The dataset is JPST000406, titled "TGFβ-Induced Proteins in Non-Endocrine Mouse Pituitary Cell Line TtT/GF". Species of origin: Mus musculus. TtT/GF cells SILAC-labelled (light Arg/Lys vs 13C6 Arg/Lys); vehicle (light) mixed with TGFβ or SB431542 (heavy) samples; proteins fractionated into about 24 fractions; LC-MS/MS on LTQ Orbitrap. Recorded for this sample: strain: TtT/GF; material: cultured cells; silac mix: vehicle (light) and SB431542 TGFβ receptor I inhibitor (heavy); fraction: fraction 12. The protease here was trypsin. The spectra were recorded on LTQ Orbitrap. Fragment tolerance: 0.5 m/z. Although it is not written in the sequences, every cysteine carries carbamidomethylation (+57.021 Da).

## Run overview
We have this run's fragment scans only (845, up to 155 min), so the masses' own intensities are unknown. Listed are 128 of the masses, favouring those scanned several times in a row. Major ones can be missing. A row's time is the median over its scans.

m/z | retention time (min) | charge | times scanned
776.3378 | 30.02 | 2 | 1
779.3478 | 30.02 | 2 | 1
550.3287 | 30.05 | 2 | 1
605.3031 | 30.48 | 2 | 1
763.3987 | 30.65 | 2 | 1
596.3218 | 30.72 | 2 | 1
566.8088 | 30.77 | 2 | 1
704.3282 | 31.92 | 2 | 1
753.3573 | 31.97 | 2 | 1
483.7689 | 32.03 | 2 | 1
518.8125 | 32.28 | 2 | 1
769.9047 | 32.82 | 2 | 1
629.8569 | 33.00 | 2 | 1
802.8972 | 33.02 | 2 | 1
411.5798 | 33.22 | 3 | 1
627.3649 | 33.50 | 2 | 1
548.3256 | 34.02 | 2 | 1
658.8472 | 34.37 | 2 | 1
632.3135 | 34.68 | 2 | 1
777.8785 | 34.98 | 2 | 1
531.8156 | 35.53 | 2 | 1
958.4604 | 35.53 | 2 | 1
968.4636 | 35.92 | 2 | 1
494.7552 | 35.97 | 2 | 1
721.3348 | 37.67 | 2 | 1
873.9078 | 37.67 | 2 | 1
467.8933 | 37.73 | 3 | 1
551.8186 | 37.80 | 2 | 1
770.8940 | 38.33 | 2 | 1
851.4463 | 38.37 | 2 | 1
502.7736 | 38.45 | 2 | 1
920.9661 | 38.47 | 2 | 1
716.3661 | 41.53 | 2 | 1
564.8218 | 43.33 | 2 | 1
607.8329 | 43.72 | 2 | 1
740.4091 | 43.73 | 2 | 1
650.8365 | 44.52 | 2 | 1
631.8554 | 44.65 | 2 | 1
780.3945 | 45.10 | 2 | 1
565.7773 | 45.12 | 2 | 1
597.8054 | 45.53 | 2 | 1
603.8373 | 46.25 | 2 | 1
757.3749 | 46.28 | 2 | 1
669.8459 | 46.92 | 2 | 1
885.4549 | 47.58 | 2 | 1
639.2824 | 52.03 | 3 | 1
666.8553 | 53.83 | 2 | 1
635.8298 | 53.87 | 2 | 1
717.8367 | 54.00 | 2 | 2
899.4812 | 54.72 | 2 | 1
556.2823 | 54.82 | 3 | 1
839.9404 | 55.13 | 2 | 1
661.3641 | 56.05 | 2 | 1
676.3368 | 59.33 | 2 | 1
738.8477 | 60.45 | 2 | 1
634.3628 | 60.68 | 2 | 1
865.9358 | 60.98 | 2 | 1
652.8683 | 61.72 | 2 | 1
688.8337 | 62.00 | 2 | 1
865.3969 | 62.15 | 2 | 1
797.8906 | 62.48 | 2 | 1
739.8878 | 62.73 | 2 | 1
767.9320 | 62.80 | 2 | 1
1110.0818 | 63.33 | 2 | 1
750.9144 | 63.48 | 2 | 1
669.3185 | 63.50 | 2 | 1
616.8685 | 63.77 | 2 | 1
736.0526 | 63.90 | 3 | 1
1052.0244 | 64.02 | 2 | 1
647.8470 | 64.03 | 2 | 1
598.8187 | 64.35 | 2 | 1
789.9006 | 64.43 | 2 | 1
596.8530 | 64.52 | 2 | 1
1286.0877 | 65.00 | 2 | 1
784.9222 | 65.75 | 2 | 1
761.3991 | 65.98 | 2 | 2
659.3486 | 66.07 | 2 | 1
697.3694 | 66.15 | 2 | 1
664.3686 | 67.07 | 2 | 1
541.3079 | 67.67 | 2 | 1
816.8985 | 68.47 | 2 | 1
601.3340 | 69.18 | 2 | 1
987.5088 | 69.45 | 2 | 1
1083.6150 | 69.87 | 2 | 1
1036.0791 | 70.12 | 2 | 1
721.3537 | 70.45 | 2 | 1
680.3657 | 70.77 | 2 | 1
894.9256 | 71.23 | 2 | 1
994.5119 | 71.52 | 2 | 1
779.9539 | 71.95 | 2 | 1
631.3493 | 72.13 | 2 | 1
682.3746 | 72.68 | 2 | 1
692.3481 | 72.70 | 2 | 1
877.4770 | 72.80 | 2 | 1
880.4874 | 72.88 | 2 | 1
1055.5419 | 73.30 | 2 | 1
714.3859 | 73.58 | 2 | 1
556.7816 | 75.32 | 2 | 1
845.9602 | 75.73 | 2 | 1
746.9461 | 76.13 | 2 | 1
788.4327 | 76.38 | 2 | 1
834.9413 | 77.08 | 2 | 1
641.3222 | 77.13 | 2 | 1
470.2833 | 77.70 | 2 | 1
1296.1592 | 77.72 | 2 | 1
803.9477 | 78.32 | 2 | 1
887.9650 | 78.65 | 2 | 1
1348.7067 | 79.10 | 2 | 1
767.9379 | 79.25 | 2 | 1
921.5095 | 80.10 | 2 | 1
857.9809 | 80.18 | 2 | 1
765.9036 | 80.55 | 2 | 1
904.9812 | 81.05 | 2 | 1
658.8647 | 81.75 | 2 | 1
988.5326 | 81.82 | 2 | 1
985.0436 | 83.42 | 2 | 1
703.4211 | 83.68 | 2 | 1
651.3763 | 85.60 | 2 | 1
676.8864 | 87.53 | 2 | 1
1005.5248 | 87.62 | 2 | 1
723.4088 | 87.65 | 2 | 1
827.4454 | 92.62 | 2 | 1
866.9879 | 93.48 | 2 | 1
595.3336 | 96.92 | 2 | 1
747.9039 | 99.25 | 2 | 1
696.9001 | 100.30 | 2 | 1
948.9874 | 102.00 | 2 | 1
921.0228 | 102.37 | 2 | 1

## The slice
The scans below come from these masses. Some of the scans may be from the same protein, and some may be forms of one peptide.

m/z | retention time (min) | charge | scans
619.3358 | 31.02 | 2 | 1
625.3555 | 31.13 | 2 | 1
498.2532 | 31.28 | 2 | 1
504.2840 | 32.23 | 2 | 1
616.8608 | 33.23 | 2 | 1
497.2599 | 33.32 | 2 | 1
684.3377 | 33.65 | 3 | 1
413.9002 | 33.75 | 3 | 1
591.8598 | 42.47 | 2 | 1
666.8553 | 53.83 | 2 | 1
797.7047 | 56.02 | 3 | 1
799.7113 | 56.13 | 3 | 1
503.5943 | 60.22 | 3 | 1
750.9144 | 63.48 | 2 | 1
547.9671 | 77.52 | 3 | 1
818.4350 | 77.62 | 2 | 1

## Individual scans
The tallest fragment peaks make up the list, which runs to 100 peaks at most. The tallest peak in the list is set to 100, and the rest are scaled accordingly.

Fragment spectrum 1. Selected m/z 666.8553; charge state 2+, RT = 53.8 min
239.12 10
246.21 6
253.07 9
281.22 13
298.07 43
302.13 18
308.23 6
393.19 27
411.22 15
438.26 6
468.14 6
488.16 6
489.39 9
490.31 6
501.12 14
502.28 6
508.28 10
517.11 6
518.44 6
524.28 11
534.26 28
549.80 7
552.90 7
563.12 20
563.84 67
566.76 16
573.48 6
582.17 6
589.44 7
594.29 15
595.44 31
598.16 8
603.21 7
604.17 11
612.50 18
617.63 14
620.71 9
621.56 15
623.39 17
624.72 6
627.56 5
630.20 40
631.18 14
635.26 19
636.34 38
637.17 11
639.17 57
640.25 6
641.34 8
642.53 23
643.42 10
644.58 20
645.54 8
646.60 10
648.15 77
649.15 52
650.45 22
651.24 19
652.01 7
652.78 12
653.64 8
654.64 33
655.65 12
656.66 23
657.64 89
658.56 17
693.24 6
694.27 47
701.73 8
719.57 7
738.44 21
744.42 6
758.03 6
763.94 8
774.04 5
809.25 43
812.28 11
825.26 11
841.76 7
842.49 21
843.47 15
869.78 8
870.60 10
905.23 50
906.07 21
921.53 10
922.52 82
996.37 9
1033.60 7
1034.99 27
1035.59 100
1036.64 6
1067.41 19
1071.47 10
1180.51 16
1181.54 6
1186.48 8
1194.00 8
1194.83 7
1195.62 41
Annotation: {"298.07": "b2", "393.19": "b3-18", "411.22": "b3", "508.28": "y5", "518.44": "y10(2+)", "524.28": "b4", "595.44": "y6", "639.17": "b5", "640.25": "b5 13C", "657.64": "p-18(2+)", "694.27": "y7", "738.44": "b6", "809.25": "y8", "825.26": "b7", "922.52": "y9", "996.37": "b9", "1035.59": "y10", "1036.64": "y10 13C", "1067.41": "b10", "1180.51": "b11", "1181.54": "b11 13C", "1195.62": "y11"}
Assignment: HCILDVSGNAIK[Label:13C(6)], 99%

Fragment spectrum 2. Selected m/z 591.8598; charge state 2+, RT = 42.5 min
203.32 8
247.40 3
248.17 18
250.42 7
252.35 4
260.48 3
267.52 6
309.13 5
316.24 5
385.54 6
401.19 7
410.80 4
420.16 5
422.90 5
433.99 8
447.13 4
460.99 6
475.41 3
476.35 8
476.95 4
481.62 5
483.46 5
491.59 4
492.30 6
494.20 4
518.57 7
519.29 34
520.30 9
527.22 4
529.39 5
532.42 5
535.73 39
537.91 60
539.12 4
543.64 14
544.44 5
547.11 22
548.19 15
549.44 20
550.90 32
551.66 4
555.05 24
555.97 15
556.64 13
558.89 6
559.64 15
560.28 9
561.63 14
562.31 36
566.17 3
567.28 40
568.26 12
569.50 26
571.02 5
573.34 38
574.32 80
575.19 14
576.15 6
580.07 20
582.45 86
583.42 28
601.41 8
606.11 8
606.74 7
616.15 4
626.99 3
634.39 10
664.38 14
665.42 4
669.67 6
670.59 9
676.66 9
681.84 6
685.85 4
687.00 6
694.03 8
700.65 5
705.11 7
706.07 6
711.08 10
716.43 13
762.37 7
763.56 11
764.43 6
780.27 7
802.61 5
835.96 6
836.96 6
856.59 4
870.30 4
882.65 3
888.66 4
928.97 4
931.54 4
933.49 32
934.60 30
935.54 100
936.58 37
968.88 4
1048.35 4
Annotation: {"248.17": "b2", "420.16": "b4", "519.29": "b5", "520.30": "b5 13C", "535.73": "y10(2+)", "549.44": "y5", "582.45": "p-18(2+)", "634.39": "b6", "664.38": "y6", "665.42": "y6 13C", "716.43": "b7-17", "763.56": "y7", "764.43": "y7 13C", "933.49": "b9", "935.54": "y9", "936.58": "y9 13C"}
Assignment: LK[Label:13C(6)]GDVDVSLPK[Label:13C(6)], 99%

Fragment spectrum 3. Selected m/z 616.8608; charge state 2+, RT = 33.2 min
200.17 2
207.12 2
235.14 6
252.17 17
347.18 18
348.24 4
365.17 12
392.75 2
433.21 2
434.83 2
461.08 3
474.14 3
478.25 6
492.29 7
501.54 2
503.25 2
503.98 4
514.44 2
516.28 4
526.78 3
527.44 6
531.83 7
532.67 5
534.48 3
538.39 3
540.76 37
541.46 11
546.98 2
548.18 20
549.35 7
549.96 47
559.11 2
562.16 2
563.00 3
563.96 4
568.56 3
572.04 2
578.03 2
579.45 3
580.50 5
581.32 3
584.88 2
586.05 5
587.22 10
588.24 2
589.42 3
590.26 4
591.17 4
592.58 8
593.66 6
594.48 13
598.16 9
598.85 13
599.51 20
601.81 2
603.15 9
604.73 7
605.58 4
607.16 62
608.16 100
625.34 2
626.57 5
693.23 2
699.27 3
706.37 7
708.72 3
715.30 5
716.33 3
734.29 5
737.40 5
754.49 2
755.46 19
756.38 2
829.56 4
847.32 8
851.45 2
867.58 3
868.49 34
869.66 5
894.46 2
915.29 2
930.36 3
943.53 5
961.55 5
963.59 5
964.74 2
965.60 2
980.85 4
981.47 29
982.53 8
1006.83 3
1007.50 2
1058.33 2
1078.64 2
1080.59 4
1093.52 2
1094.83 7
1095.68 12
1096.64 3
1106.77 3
Annotation: {"235.14": "b2-17", "252.17": "b2", "347.18": "b3-18 or y3-18", "365.17": "y3 or b3", "478.25": "b4", "527.44": "y4", "540.76": "b9(2+)", "548.18": "y9(2+)", "590.26": "b5-17", "608.16": "p-18(2+)", "706.37": "b6", "737.40": "y6-18", "755.46": "y6", "756.38": "y6 13C", "868.49": "y7", "869.66": "y7 13C", "963.59": "y8-18", "964.74": "y8-18 13C", "981.47": "y8", "982.53": "y8 13C", "1078.64": "y9-17", "1080.59": "b9", "1095.68": "y9", "1096.64": "y9 13C"}
Assignment: HNLIEVR[Label:13C(6)]PDK[Label:13C(6)], 99%

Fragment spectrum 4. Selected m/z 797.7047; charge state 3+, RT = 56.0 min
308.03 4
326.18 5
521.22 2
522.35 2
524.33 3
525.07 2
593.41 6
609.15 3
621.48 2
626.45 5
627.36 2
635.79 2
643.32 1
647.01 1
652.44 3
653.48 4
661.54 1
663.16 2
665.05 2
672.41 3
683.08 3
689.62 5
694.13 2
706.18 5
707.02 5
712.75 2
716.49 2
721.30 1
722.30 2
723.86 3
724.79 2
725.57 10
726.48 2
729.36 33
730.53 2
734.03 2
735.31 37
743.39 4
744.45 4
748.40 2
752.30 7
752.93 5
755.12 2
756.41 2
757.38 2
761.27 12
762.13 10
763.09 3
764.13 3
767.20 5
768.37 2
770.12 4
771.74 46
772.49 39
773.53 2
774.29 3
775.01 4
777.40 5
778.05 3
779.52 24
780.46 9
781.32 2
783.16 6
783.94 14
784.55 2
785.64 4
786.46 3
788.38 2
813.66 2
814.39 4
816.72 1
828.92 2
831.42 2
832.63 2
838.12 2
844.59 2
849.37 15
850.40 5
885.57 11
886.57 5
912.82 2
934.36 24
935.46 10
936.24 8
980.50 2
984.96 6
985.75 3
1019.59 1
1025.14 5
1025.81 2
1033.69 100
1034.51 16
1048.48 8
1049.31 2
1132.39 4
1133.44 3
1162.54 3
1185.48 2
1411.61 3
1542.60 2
Annotation: {"308.03": "b3-18", "326.18": "b3", "521.22": "y5", "652.44": "y6", "672.41": "b12(2+)", "716.49": "b7-18", "729.36": "b13(2+)", "735.31": "y20(3+)", "771.74": "y14(2+)", "778.05": "b14(2+)", "849.37": "b8", "850.40": "b8 13C", "885.57": "y16(2+)", "934.36": "y9", "980.50": "b9", "984.96": "y18(2+)", "1033.69": "y19(2+)", "1048.48": "y10", "1049.31": "y10 13C", "1185.48": "y11", "1411.61": "y13", "1542.60": "y14"}
Assignment: TSHPVVIDMPEHNPGQMGGTMR, 99%

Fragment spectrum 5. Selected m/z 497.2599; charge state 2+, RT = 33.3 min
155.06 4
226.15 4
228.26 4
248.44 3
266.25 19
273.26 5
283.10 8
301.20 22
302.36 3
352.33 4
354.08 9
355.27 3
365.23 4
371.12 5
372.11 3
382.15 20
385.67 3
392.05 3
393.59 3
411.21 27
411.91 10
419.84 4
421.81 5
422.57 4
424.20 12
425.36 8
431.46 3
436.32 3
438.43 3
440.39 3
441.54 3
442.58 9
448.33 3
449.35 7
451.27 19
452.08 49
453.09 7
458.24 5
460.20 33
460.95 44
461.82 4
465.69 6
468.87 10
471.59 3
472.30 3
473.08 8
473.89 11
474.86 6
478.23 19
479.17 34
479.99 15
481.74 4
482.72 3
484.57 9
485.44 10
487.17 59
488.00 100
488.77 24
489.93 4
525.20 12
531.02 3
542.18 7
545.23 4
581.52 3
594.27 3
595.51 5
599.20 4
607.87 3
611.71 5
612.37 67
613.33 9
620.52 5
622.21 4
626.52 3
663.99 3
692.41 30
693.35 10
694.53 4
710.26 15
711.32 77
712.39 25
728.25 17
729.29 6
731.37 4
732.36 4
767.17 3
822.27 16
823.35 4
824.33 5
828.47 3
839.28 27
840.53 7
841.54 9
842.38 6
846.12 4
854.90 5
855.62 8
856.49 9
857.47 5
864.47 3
Annotation: {"155.06": "b2", "266.25": "y2", "283.10": "b3", "365.23": "b4-17", "382.15": "b4", "452.08": "y4", "453.09": "y4 13C", "468.87": "y8(2+)", "488.00": "p-18(2+)", "525.20": "b5-17", "542.18": "b5", "594.27": "y5-18", "599.20": "b6", "612.37": "y5", "613.33": "y5 13C", "710.26": "b7-18", "711.32": "y6", "712.39": "y6 13C", "728.25": "b7", "729.29": "b7 13C", "822.27": "y7-17", "824.33": "b8-17", "839.28": "y7"}
Assignment: GPQVCGELK[Label:13C(6)], 99%

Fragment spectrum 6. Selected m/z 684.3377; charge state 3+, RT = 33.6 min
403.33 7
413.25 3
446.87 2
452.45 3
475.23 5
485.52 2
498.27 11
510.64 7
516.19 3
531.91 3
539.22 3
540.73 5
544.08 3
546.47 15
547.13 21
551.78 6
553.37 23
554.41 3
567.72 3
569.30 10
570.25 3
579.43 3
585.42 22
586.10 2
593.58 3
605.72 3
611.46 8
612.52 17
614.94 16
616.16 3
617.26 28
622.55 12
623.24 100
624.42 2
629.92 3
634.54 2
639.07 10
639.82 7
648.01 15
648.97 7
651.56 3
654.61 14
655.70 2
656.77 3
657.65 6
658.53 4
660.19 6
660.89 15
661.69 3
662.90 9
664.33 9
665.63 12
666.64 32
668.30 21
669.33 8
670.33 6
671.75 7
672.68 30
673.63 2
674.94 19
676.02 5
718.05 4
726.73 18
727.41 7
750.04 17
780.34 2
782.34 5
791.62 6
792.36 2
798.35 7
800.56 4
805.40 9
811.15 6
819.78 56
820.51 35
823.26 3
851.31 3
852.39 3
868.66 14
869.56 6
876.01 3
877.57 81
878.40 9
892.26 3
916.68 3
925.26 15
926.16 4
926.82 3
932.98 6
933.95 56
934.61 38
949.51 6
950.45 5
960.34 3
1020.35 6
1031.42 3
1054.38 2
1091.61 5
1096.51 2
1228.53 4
Annotation: {"413.25": "b4", "546.47": "y11(2+)", "547.13": "y16(3+)", "553.37": "y5", "554.41": "y5 13C", "585.42": "y17(3+)", "614.94": "y12(2+) or b13-18(2+)", "623.24": "y18(3+)", "660.89": "y19(3+)", "668.30": "y6", "669.33": "y6 13C", "726.73": "y14(2+)", "750.04": "b15(2+)", "805.40": "y7", "819.78": "y16(2+)", "823.26": "b8", "877.57": "y17(2+)", "933.95": "y18(2+)", "949.51": "y9", "950.45": "y9 13C", "960.34": "b9", "1031.42": "b10", "1091.61": "y11"}
Assignment: ALLDGESHHAAGSHDTALSR[Label:13C(6)], 99%

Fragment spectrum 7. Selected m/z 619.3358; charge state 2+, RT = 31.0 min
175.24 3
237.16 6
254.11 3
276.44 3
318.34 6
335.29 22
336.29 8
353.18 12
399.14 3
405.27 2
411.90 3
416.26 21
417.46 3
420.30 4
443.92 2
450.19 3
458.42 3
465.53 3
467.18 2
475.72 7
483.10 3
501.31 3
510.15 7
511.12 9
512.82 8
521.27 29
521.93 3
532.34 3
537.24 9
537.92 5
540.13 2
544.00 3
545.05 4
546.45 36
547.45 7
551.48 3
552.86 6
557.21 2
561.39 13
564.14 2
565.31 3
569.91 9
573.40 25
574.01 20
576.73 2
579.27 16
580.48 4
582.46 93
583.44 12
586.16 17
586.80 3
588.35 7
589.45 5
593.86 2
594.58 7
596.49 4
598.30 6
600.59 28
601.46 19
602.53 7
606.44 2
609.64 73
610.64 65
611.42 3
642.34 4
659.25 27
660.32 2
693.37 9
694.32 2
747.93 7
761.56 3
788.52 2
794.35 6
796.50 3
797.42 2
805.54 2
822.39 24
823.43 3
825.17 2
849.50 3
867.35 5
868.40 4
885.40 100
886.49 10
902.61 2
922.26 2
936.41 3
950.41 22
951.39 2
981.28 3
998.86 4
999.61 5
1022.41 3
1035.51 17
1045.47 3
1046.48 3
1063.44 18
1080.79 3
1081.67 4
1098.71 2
Annotation: {"335.29": "b3-18", "353.18": "b3", "416.26": "y3", "417.46": "y3 13C", "450.19": "b4", "521.27": "y8(2+)", "569.91": "y9(2+)", "579.27": "b5", "659.25": "y5", "660.32": "y5 13C", "693.37": "b6", "694.32": "b6 13C", "822.39": "b7", "823.43": "b7 13C", "867.35": "y7-18", "885.40": "y7", "886.49": "y7 13C", "950.41": "b8", "951.39": "b8 13C", "1035.51": "a9", "1045.47": "b9-18", "1063.44": "b9"}
Assignment: VPRPENEQLR, 99%

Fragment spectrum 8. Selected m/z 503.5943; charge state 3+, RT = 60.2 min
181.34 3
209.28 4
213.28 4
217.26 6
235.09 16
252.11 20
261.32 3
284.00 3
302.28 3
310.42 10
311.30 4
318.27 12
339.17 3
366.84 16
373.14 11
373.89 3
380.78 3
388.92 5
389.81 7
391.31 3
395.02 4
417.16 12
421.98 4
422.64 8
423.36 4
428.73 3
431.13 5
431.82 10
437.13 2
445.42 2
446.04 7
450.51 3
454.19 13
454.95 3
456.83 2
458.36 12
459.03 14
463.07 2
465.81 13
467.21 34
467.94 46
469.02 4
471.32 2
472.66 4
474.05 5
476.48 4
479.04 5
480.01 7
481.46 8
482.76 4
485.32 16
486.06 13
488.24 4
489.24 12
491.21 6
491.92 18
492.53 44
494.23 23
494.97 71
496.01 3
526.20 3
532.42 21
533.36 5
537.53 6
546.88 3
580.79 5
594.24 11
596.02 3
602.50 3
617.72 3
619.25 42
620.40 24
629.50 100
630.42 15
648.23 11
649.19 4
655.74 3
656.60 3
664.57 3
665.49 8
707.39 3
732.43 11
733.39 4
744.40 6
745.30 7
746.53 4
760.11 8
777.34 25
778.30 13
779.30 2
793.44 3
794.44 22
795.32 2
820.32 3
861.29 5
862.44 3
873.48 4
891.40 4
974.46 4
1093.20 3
Annotation: {"235.09": "b2-17", "252.11": "b2", "310.42": "y5(2+)", "318.27": "y2", "366.84": "y6(2+)", "417.16": "y3", "465.81": "y11(3+)", "489.24": "b8(2+)", "580.79": "y9(2+)", "619.25": "y5", "629.50": "y10(2+)", "648.23": "b5", "649.19": "b5 13C", "732.43": "y6", "733.39": "y6 13C", "777.34": "b6", "778.30": "b6 13C", "974.46": "y8"}
Assignment: NHPWLELSDVHR[Label:13C(6)], 99%

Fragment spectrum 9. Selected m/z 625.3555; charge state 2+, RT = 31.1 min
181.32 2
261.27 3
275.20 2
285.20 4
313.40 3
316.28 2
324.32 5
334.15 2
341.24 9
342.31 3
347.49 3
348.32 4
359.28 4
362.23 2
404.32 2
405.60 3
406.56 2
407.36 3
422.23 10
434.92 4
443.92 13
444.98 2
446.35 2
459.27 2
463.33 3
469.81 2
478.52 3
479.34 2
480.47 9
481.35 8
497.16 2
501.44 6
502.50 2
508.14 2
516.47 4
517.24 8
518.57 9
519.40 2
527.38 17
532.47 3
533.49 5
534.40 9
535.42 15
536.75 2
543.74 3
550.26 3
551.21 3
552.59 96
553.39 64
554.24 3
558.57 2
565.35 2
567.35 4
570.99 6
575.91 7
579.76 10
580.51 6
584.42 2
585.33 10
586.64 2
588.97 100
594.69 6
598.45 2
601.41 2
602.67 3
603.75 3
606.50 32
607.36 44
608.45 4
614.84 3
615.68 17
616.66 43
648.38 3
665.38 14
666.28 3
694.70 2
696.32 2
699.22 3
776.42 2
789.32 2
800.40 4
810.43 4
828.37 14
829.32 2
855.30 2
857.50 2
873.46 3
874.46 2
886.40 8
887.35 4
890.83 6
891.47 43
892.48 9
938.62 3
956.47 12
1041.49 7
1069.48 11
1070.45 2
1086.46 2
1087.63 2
Annotation: {"341.24": "b3-18", "359.28": "b3", "422.23": "y3", "527.38": "y8(2+)", "535.42": "b9(2+)", "567.35": "b5-18", "585.33": "b5", "616.66": "p-18(2+)", "665.38": "y5", "666.28": "y5 13C", "776.42": "y6-18", "800.40": "a7", "810.43": "b7-18", "828.37": "b7", "829.32": "b7 13C", "873.46": "y7-18", "891.47": "y7", "892.48": "y7 13C", "956.47": "b8", "1069.48": "b9", "1070.45": "b9 13C"}
Assignment: VPR[Label:13C(6)]PENEQLR[Label:13C(6)], 99%

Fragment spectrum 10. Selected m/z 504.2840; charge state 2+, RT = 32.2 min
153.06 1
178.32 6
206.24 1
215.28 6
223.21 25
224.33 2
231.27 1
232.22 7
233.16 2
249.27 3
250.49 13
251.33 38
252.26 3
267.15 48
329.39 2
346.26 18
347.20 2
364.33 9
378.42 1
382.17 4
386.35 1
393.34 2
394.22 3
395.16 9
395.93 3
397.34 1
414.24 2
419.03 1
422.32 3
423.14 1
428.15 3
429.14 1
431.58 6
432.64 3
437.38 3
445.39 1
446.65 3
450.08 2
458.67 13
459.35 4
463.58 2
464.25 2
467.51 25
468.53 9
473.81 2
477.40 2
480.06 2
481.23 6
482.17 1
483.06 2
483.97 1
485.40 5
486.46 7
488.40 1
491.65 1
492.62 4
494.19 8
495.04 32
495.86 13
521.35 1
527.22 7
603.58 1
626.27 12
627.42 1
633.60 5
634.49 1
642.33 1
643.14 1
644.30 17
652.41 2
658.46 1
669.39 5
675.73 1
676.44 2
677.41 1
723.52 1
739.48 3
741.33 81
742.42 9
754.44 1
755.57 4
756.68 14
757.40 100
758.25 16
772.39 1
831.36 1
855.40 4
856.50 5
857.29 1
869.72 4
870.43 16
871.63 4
Annotation: {"223.21": "a2", "267.15": "y2", "346.26": "b3-18", "364.33": "b3", "382.17": "y3", "464.25": "y4-17", "481.23": "y4", "482.17": "y4 13C", "495.04": "p-18(2+)", "527.22": "b4", "626.27": "b5 or y5-18", "644.30": "y5", "741.33": "b6", "742.42": "b6 13C", "757.40": "y6", "758.25": "y6 13C", "855.40": "b7", "870.43": "y7"}
Assignment: HIIYVDNK[Label:13C(6)], 99%

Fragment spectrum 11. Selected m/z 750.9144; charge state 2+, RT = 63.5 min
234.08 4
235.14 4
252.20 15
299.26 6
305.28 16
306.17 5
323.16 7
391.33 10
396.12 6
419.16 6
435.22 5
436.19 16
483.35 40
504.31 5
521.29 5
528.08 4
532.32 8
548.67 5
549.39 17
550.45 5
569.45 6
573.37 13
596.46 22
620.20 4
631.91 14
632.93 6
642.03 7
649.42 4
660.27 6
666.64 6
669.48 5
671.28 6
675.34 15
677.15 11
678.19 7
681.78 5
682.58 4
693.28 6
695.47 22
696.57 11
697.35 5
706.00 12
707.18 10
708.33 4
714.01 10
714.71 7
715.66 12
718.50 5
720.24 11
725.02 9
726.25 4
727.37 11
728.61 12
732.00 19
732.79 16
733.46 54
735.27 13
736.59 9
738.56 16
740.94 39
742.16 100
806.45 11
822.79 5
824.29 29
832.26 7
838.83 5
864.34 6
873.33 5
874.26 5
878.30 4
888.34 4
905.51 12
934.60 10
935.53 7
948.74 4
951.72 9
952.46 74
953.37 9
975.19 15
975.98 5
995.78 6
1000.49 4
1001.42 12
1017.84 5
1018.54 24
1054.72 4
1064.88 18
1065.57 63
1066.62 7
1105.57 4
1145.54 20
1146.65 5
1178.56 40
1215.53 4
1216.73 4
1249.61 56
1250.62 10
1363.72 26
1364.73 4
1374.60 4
Annotation: {"234.08": "b2-18", "235.14": "b2-17", "252.20": "b2", "305.28": "b3-18", "323.16": "b3", "396.12": "y3", "419.16": "b4-17", "436.19": "b4", "483.35": "y4", "521.29": "a5", "532.32": "b5-17", "549.39": "b5", "550.45": "b5 13C", "596.46": "y5", "660.27": "b6-17", "677.15": "b6", "695.47": "y6", "696.57": "y6 13C", "742.16": "p-18(2+)", "806.45": "b7", "824.29": "y7", "888.34": "b8-17", "905.51": "b8", "952.46": "y8", "953.37": "y8 13C", "1000.49": "b9-18", "1001.42": "b9-17", "1018.54": "b9", "1065.57": "y9", "1066.62": "y9 13C", "1105.57": "b10", "1178.56": "y10", "1215.53": "b11-18", "1249.61": "y11", "1250.62": "y11 13C", "1363.72": "y12", "1364.73": "y12 13C"}
Assignment: HNALIQEVISQSR[Label:13C(6)], 99%

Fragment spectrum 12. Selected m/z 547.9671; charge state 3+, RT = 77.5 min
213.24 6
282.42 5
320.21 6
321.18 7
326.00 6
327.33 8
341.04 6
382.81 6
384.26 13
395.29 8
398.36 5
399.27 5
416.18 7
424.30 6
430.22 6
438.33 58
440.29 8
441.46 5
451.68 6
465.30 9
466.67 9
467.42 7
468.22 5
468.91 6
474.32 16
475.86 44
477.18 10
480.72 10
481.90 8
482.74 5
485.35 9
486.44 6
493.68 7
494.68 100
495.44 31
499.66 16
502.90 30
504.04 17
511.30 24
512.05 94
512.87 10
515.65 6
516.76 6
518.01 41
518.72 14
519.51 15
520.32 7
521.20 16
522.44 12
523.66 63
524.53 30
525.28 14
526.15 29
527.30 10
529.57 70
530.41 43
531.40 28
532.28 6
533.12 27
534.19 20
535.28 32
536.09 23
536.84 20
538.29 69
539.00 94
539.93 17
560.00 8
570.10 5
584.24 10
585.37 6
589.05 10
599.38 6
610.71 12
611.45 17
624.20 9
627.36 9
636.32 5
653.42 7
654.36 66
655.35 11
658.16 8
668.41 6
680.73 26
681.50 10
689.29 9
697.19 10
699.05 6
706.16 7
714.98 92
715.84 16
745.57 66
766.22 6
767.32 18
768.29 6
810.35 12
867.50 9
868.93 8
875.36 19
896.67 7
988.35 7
Annotation: {"384.26": "y6(2+)", "395.29": "y3", "438.33": "b8(2+)", "477.18": "y7(2+) or y12(3+)", "494.68": "b9(2+)", "535.28": "b5", "624.20": "b11(2+)", "636.32": "y5-18", "654.36": "y5", "655.35": "y5 13C", "680.73": "b12(2+)", "689.29": "b7", "714.98": "y12(2+)", "745.57": "b13(2+)", "767.32": "y6", "768.29": "y6 13C", "875.36": "b8"}
Assignment: NVHLAPGWLMQLEK[Label:13C(6)], 99%

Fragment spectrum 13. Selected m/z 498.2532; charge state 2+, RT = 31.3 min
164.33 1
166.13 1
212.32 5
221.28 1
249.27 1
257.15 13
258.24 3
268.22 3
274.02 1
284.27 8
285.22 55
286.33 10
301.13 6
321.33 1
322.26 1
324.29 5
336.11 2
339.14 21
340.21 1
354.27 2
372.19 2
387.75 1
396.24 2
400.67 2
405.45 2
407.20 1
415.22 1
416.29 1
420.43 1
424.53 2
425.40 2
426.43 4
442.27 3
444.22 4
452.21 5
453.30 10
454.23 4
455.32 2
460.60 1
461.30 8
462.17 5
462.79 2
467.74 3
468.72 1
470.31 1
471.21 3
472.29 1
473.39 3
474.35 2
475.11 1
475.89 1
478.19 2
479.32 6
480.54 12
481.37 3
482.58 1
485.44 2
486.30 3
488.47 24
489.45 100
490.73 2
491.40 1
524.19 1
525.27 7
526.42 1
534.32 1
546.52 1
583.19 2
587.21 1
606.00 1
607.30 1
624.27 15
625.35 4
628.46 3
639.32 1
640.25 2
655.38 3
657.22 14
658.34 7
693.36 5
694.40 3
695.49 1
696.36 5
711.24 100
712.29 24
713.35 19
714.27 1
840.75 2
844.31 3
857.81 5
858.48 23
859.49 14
Annotation: {"257.15": "a2", "268.22": "y2", "285.22": "b2", "339.14": "y3", "453.30": "b4-18", "471.21": "b4", "472.29": "b4 13C", "489.45": "p-18(2+)", "525.27": "y5", "526.42": "y5 13C", "624.27": "y6", "625.35": "y6 13C", "657.22": "b6", "658.34": "b6 13C", "693.36": "y7-18", "711.24": "y7", "712.29": "y7 13C", "858.48": "y8", "859.49": "y8 13C"}
Assignment: HFSVADASR[Label:13C(6)], 99%

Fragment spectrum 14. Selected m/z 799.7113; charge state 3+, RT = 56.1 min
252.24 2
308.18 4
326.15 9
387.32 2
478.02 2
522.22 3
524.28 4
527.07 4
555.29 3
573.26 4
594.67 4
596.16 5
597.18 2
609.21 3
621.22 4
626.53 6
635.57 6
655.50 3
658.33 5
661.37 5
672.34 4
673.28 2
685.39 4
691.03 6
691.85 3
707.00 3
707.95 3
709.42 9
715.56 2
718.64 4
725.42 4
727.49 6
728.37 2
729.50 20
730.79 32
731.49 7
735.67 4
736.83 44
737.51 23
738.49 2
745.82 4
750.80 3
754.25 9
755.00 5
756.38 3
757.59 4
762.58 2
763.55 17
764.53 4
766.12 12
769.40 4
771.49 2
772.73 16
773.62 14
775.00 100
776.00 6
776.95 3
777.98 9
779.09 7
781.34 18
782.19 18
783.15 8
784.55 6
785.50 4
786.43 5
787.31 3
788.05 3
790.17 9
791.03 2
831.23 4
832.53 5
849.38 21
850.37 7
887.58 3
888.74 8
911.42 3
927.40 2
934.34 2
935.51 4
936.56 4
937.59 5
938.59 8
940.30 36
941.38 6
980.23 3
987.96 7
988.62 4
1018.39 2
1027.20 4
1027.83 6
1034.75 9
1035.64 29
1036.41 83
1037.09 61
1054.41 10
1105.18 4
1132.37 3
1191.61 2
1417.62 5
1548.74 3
Against scan 4, this peptide measures about 6.02 Da heavier. Shared peaks include scan 4's b3, b8, b12(2+), b13(2+) and b14(2+). Shifted by that mass: that scan's y5 to 527.07, y6 to 658.33, y9 to 940.30, y10 to 1054.41, y11 to 1191.61.
Annotation: {"326.15": "b3", "522.22": "b5", "527.07": "y5", "621.22": "b6", "658.33": "y6", "672.34": "b12(2+)", "709.42": "y13(2+)", "729.50": "b13(2+)", "736.83": "y20(3+)", "766.12": "y21(3+) or y14-18(2+)", "775.00": "y14(2+)", "777.98": "b14(2+)", "786.43": "y7", "849.38": "b8", "850.37": "b8 13C", "888.74": "y16(2+)", "938.59": "y17(2+)", "940.30": "y9", "941.38": "y9 13C", "987.96": "y18(2+)", "1036.41": "y19(2+)", "1054.41": "y10", "1105.18": "y20(2+)", "1191.61": "y11", "1417.62": "y13", "1548.74": "y14"}
Assignment: TSHPVVIDMPEHNPGQMGGTMR[Label:13C(6)], 99%

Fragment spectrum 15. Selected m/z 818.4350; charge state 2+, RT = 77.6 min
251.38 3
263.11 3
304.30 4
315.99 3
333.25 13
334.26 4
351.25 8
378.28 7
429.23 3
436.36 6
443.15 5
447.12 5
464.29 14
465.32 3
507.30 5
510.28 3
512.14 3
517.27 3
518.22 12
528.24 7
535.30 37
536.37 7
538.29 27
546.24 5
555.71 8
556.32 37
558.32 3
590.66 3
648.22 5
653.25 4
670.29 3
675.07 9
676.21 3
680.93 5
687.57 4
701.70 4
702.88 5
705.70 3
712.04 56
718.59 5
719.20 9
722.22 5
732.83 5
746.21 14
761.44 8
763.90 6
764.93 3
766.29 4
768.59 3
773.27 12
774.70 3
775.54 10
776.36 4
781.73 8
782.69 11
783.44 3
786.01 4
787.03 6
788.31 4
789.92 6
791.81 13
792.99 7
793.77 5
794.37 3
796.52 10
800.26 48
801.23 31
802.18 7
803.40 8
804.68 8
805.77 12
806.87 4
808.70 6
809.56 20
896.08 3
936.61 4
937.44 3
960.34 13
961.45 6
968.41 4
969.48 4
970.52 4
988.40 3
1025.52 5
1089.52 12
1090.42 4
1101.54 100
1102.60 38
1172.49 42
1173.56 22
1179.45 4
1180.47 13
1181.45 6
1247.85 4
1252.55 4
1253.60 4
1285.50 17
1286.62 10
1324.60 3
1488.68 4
Relative to scan 12, this peptide measures about 6.02 Da lighter. The peaks in common include scan 12's b5. Shifted by that mass, divided by the ion's charge: that scan's y5 to 648.22, y6 to 761.44, y12(2+) to 712.04.
Annotation: {"333.25": "b3-18", "351.25": "b3", "436.36": "a4", "447.12": "b4-17", "464.29": "b4", "465.32": "b4 13C", "507.30": "a5", "518.22": "b5-17", "535.30": "b5", "536.37": "b5 13C", "648.22": "y5", "712.04": "y12(2+)", "761.44": "y6", "809.56": "p-18(2+)", "970.52": "b9-18", "988.40": "b9", "1101.54": "y9", "1102.60": "y9 13C", "1172.49": "y10", "1173.56": "y10 13C", "1285.50": "y11", "1286.62": "y11 13C"}
Assignment: NVHLAPGWLMQLEK, 99%

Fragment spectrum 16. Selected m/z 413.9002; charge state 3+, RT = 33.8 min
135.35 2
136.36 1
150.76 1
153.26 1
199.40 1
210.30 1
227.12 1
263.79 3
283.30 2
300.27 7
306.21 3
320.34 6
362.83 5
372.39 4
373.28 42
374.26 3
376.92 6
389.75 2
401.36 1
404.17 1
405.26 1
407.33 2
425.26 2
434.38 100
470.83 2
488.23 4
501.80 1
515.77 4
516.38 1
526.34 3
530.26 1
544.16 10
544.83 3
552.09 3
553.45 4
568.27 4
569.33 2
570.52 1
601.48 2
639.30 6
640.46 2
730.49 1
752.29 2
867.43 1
Annotation: {"263.79": "b4(2+)", "300.27": "b2", "320.34": "b5(2+)", "373.28": "y3", "374.26": "y3 13C", "376.92": "b6(2+)", "434.38": "b7(2+)", "470.83": "y8(2+)", "488.23": "y4", "515.77": "b8(2+)", "526.34": "b4", "544.16": "b9(2+)", "552.09": "y9(2+)", "639.30": "b5", "640.46": "b5 13C"}
Assignment: HR[Label:13C(6)]PELIDYGK[Label:13C(6)], 99%

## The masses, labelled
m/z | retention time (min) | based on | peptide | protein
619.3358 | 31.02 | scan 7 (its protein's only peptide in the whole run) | VPRPENEQLR | Lsm14a (rests on one peptide)
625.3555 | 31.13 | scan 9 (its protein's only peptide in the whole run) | VPR[Label:13C(6)]PENEQLR[Label:13C(6)] | Lsm14a (rests on one peptide)
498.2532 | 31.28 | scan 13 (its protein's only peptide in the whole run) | HFSVADASR[Label:13C(6)] | Ubl4a (rests on one peptide)
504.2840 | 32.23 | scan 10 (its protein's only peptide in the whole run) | HIIYVDNK[Label:13C(6)] | Acsl4 (rests on one peptide)
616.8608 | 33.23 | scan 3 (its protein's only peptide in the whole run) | HNLIEVR[Label:13C(6)]PDK[Label:13C(6)] | Sqor (rests on one peptide)
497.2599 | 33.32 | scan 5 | GPQVCGELK[Label:13C(6)] | Ahnak
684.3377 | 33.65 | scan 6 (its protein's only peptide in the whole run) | ALLDGESHHAAGSHDTALSR[Label:13C(6)] | Sh3pxd2b (rests on one peptide)
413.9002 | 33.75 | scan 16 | HR[Label:13C(6)]PELIDYGK[Label:13C(6)] | Actn1
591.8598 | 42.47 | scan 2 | LK[Label:13C(6)]GDVDVSLPK[Label:13C(6)] | Ahnak
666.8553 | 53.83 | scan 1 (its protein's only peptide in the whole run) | HCILDVSGNAIK[Label:13C(6)] | Dlg1 (or a close relative) (rests on one peptide)
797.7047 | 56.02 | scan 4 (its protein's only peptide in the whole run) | TSHPVVIDMPEHNPGQMGGTMR | Ctps1 (rests on one peptide)
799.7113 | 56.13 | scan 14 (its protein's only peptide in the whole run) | TSHPVVIDMPEHNPGQMGGTMR[Label:13C(6)] | Ctps1 (rests on one peptide)
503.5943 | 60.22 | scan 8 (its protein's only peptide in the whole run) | NHPWLELSDVHR[Label:13C(6)] | Poldip2 (rests on one peptide)
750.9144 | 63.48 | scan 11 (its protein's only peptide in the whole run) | HNALIQEVISQSR[Label:13C(6)] | Cul2 (rests on one peptide)
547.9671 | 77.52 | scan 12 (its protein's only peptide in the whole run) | NVHLAPGWLMQLEK[Label:13C(6)] | Dync1h1 (rests on one peptide)
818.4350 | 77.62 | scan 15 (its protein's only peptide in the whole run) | NVHLAPGWLMQLEK | Dync1h1 (rests on one peptide)

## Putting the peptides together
- Scans 2 and 5: 2 peptides of AHNAK nucleoprotein (Ahnak, E9Q616). These scans cover residues 4049-4059 and 5206-5214 of its 5656 residues.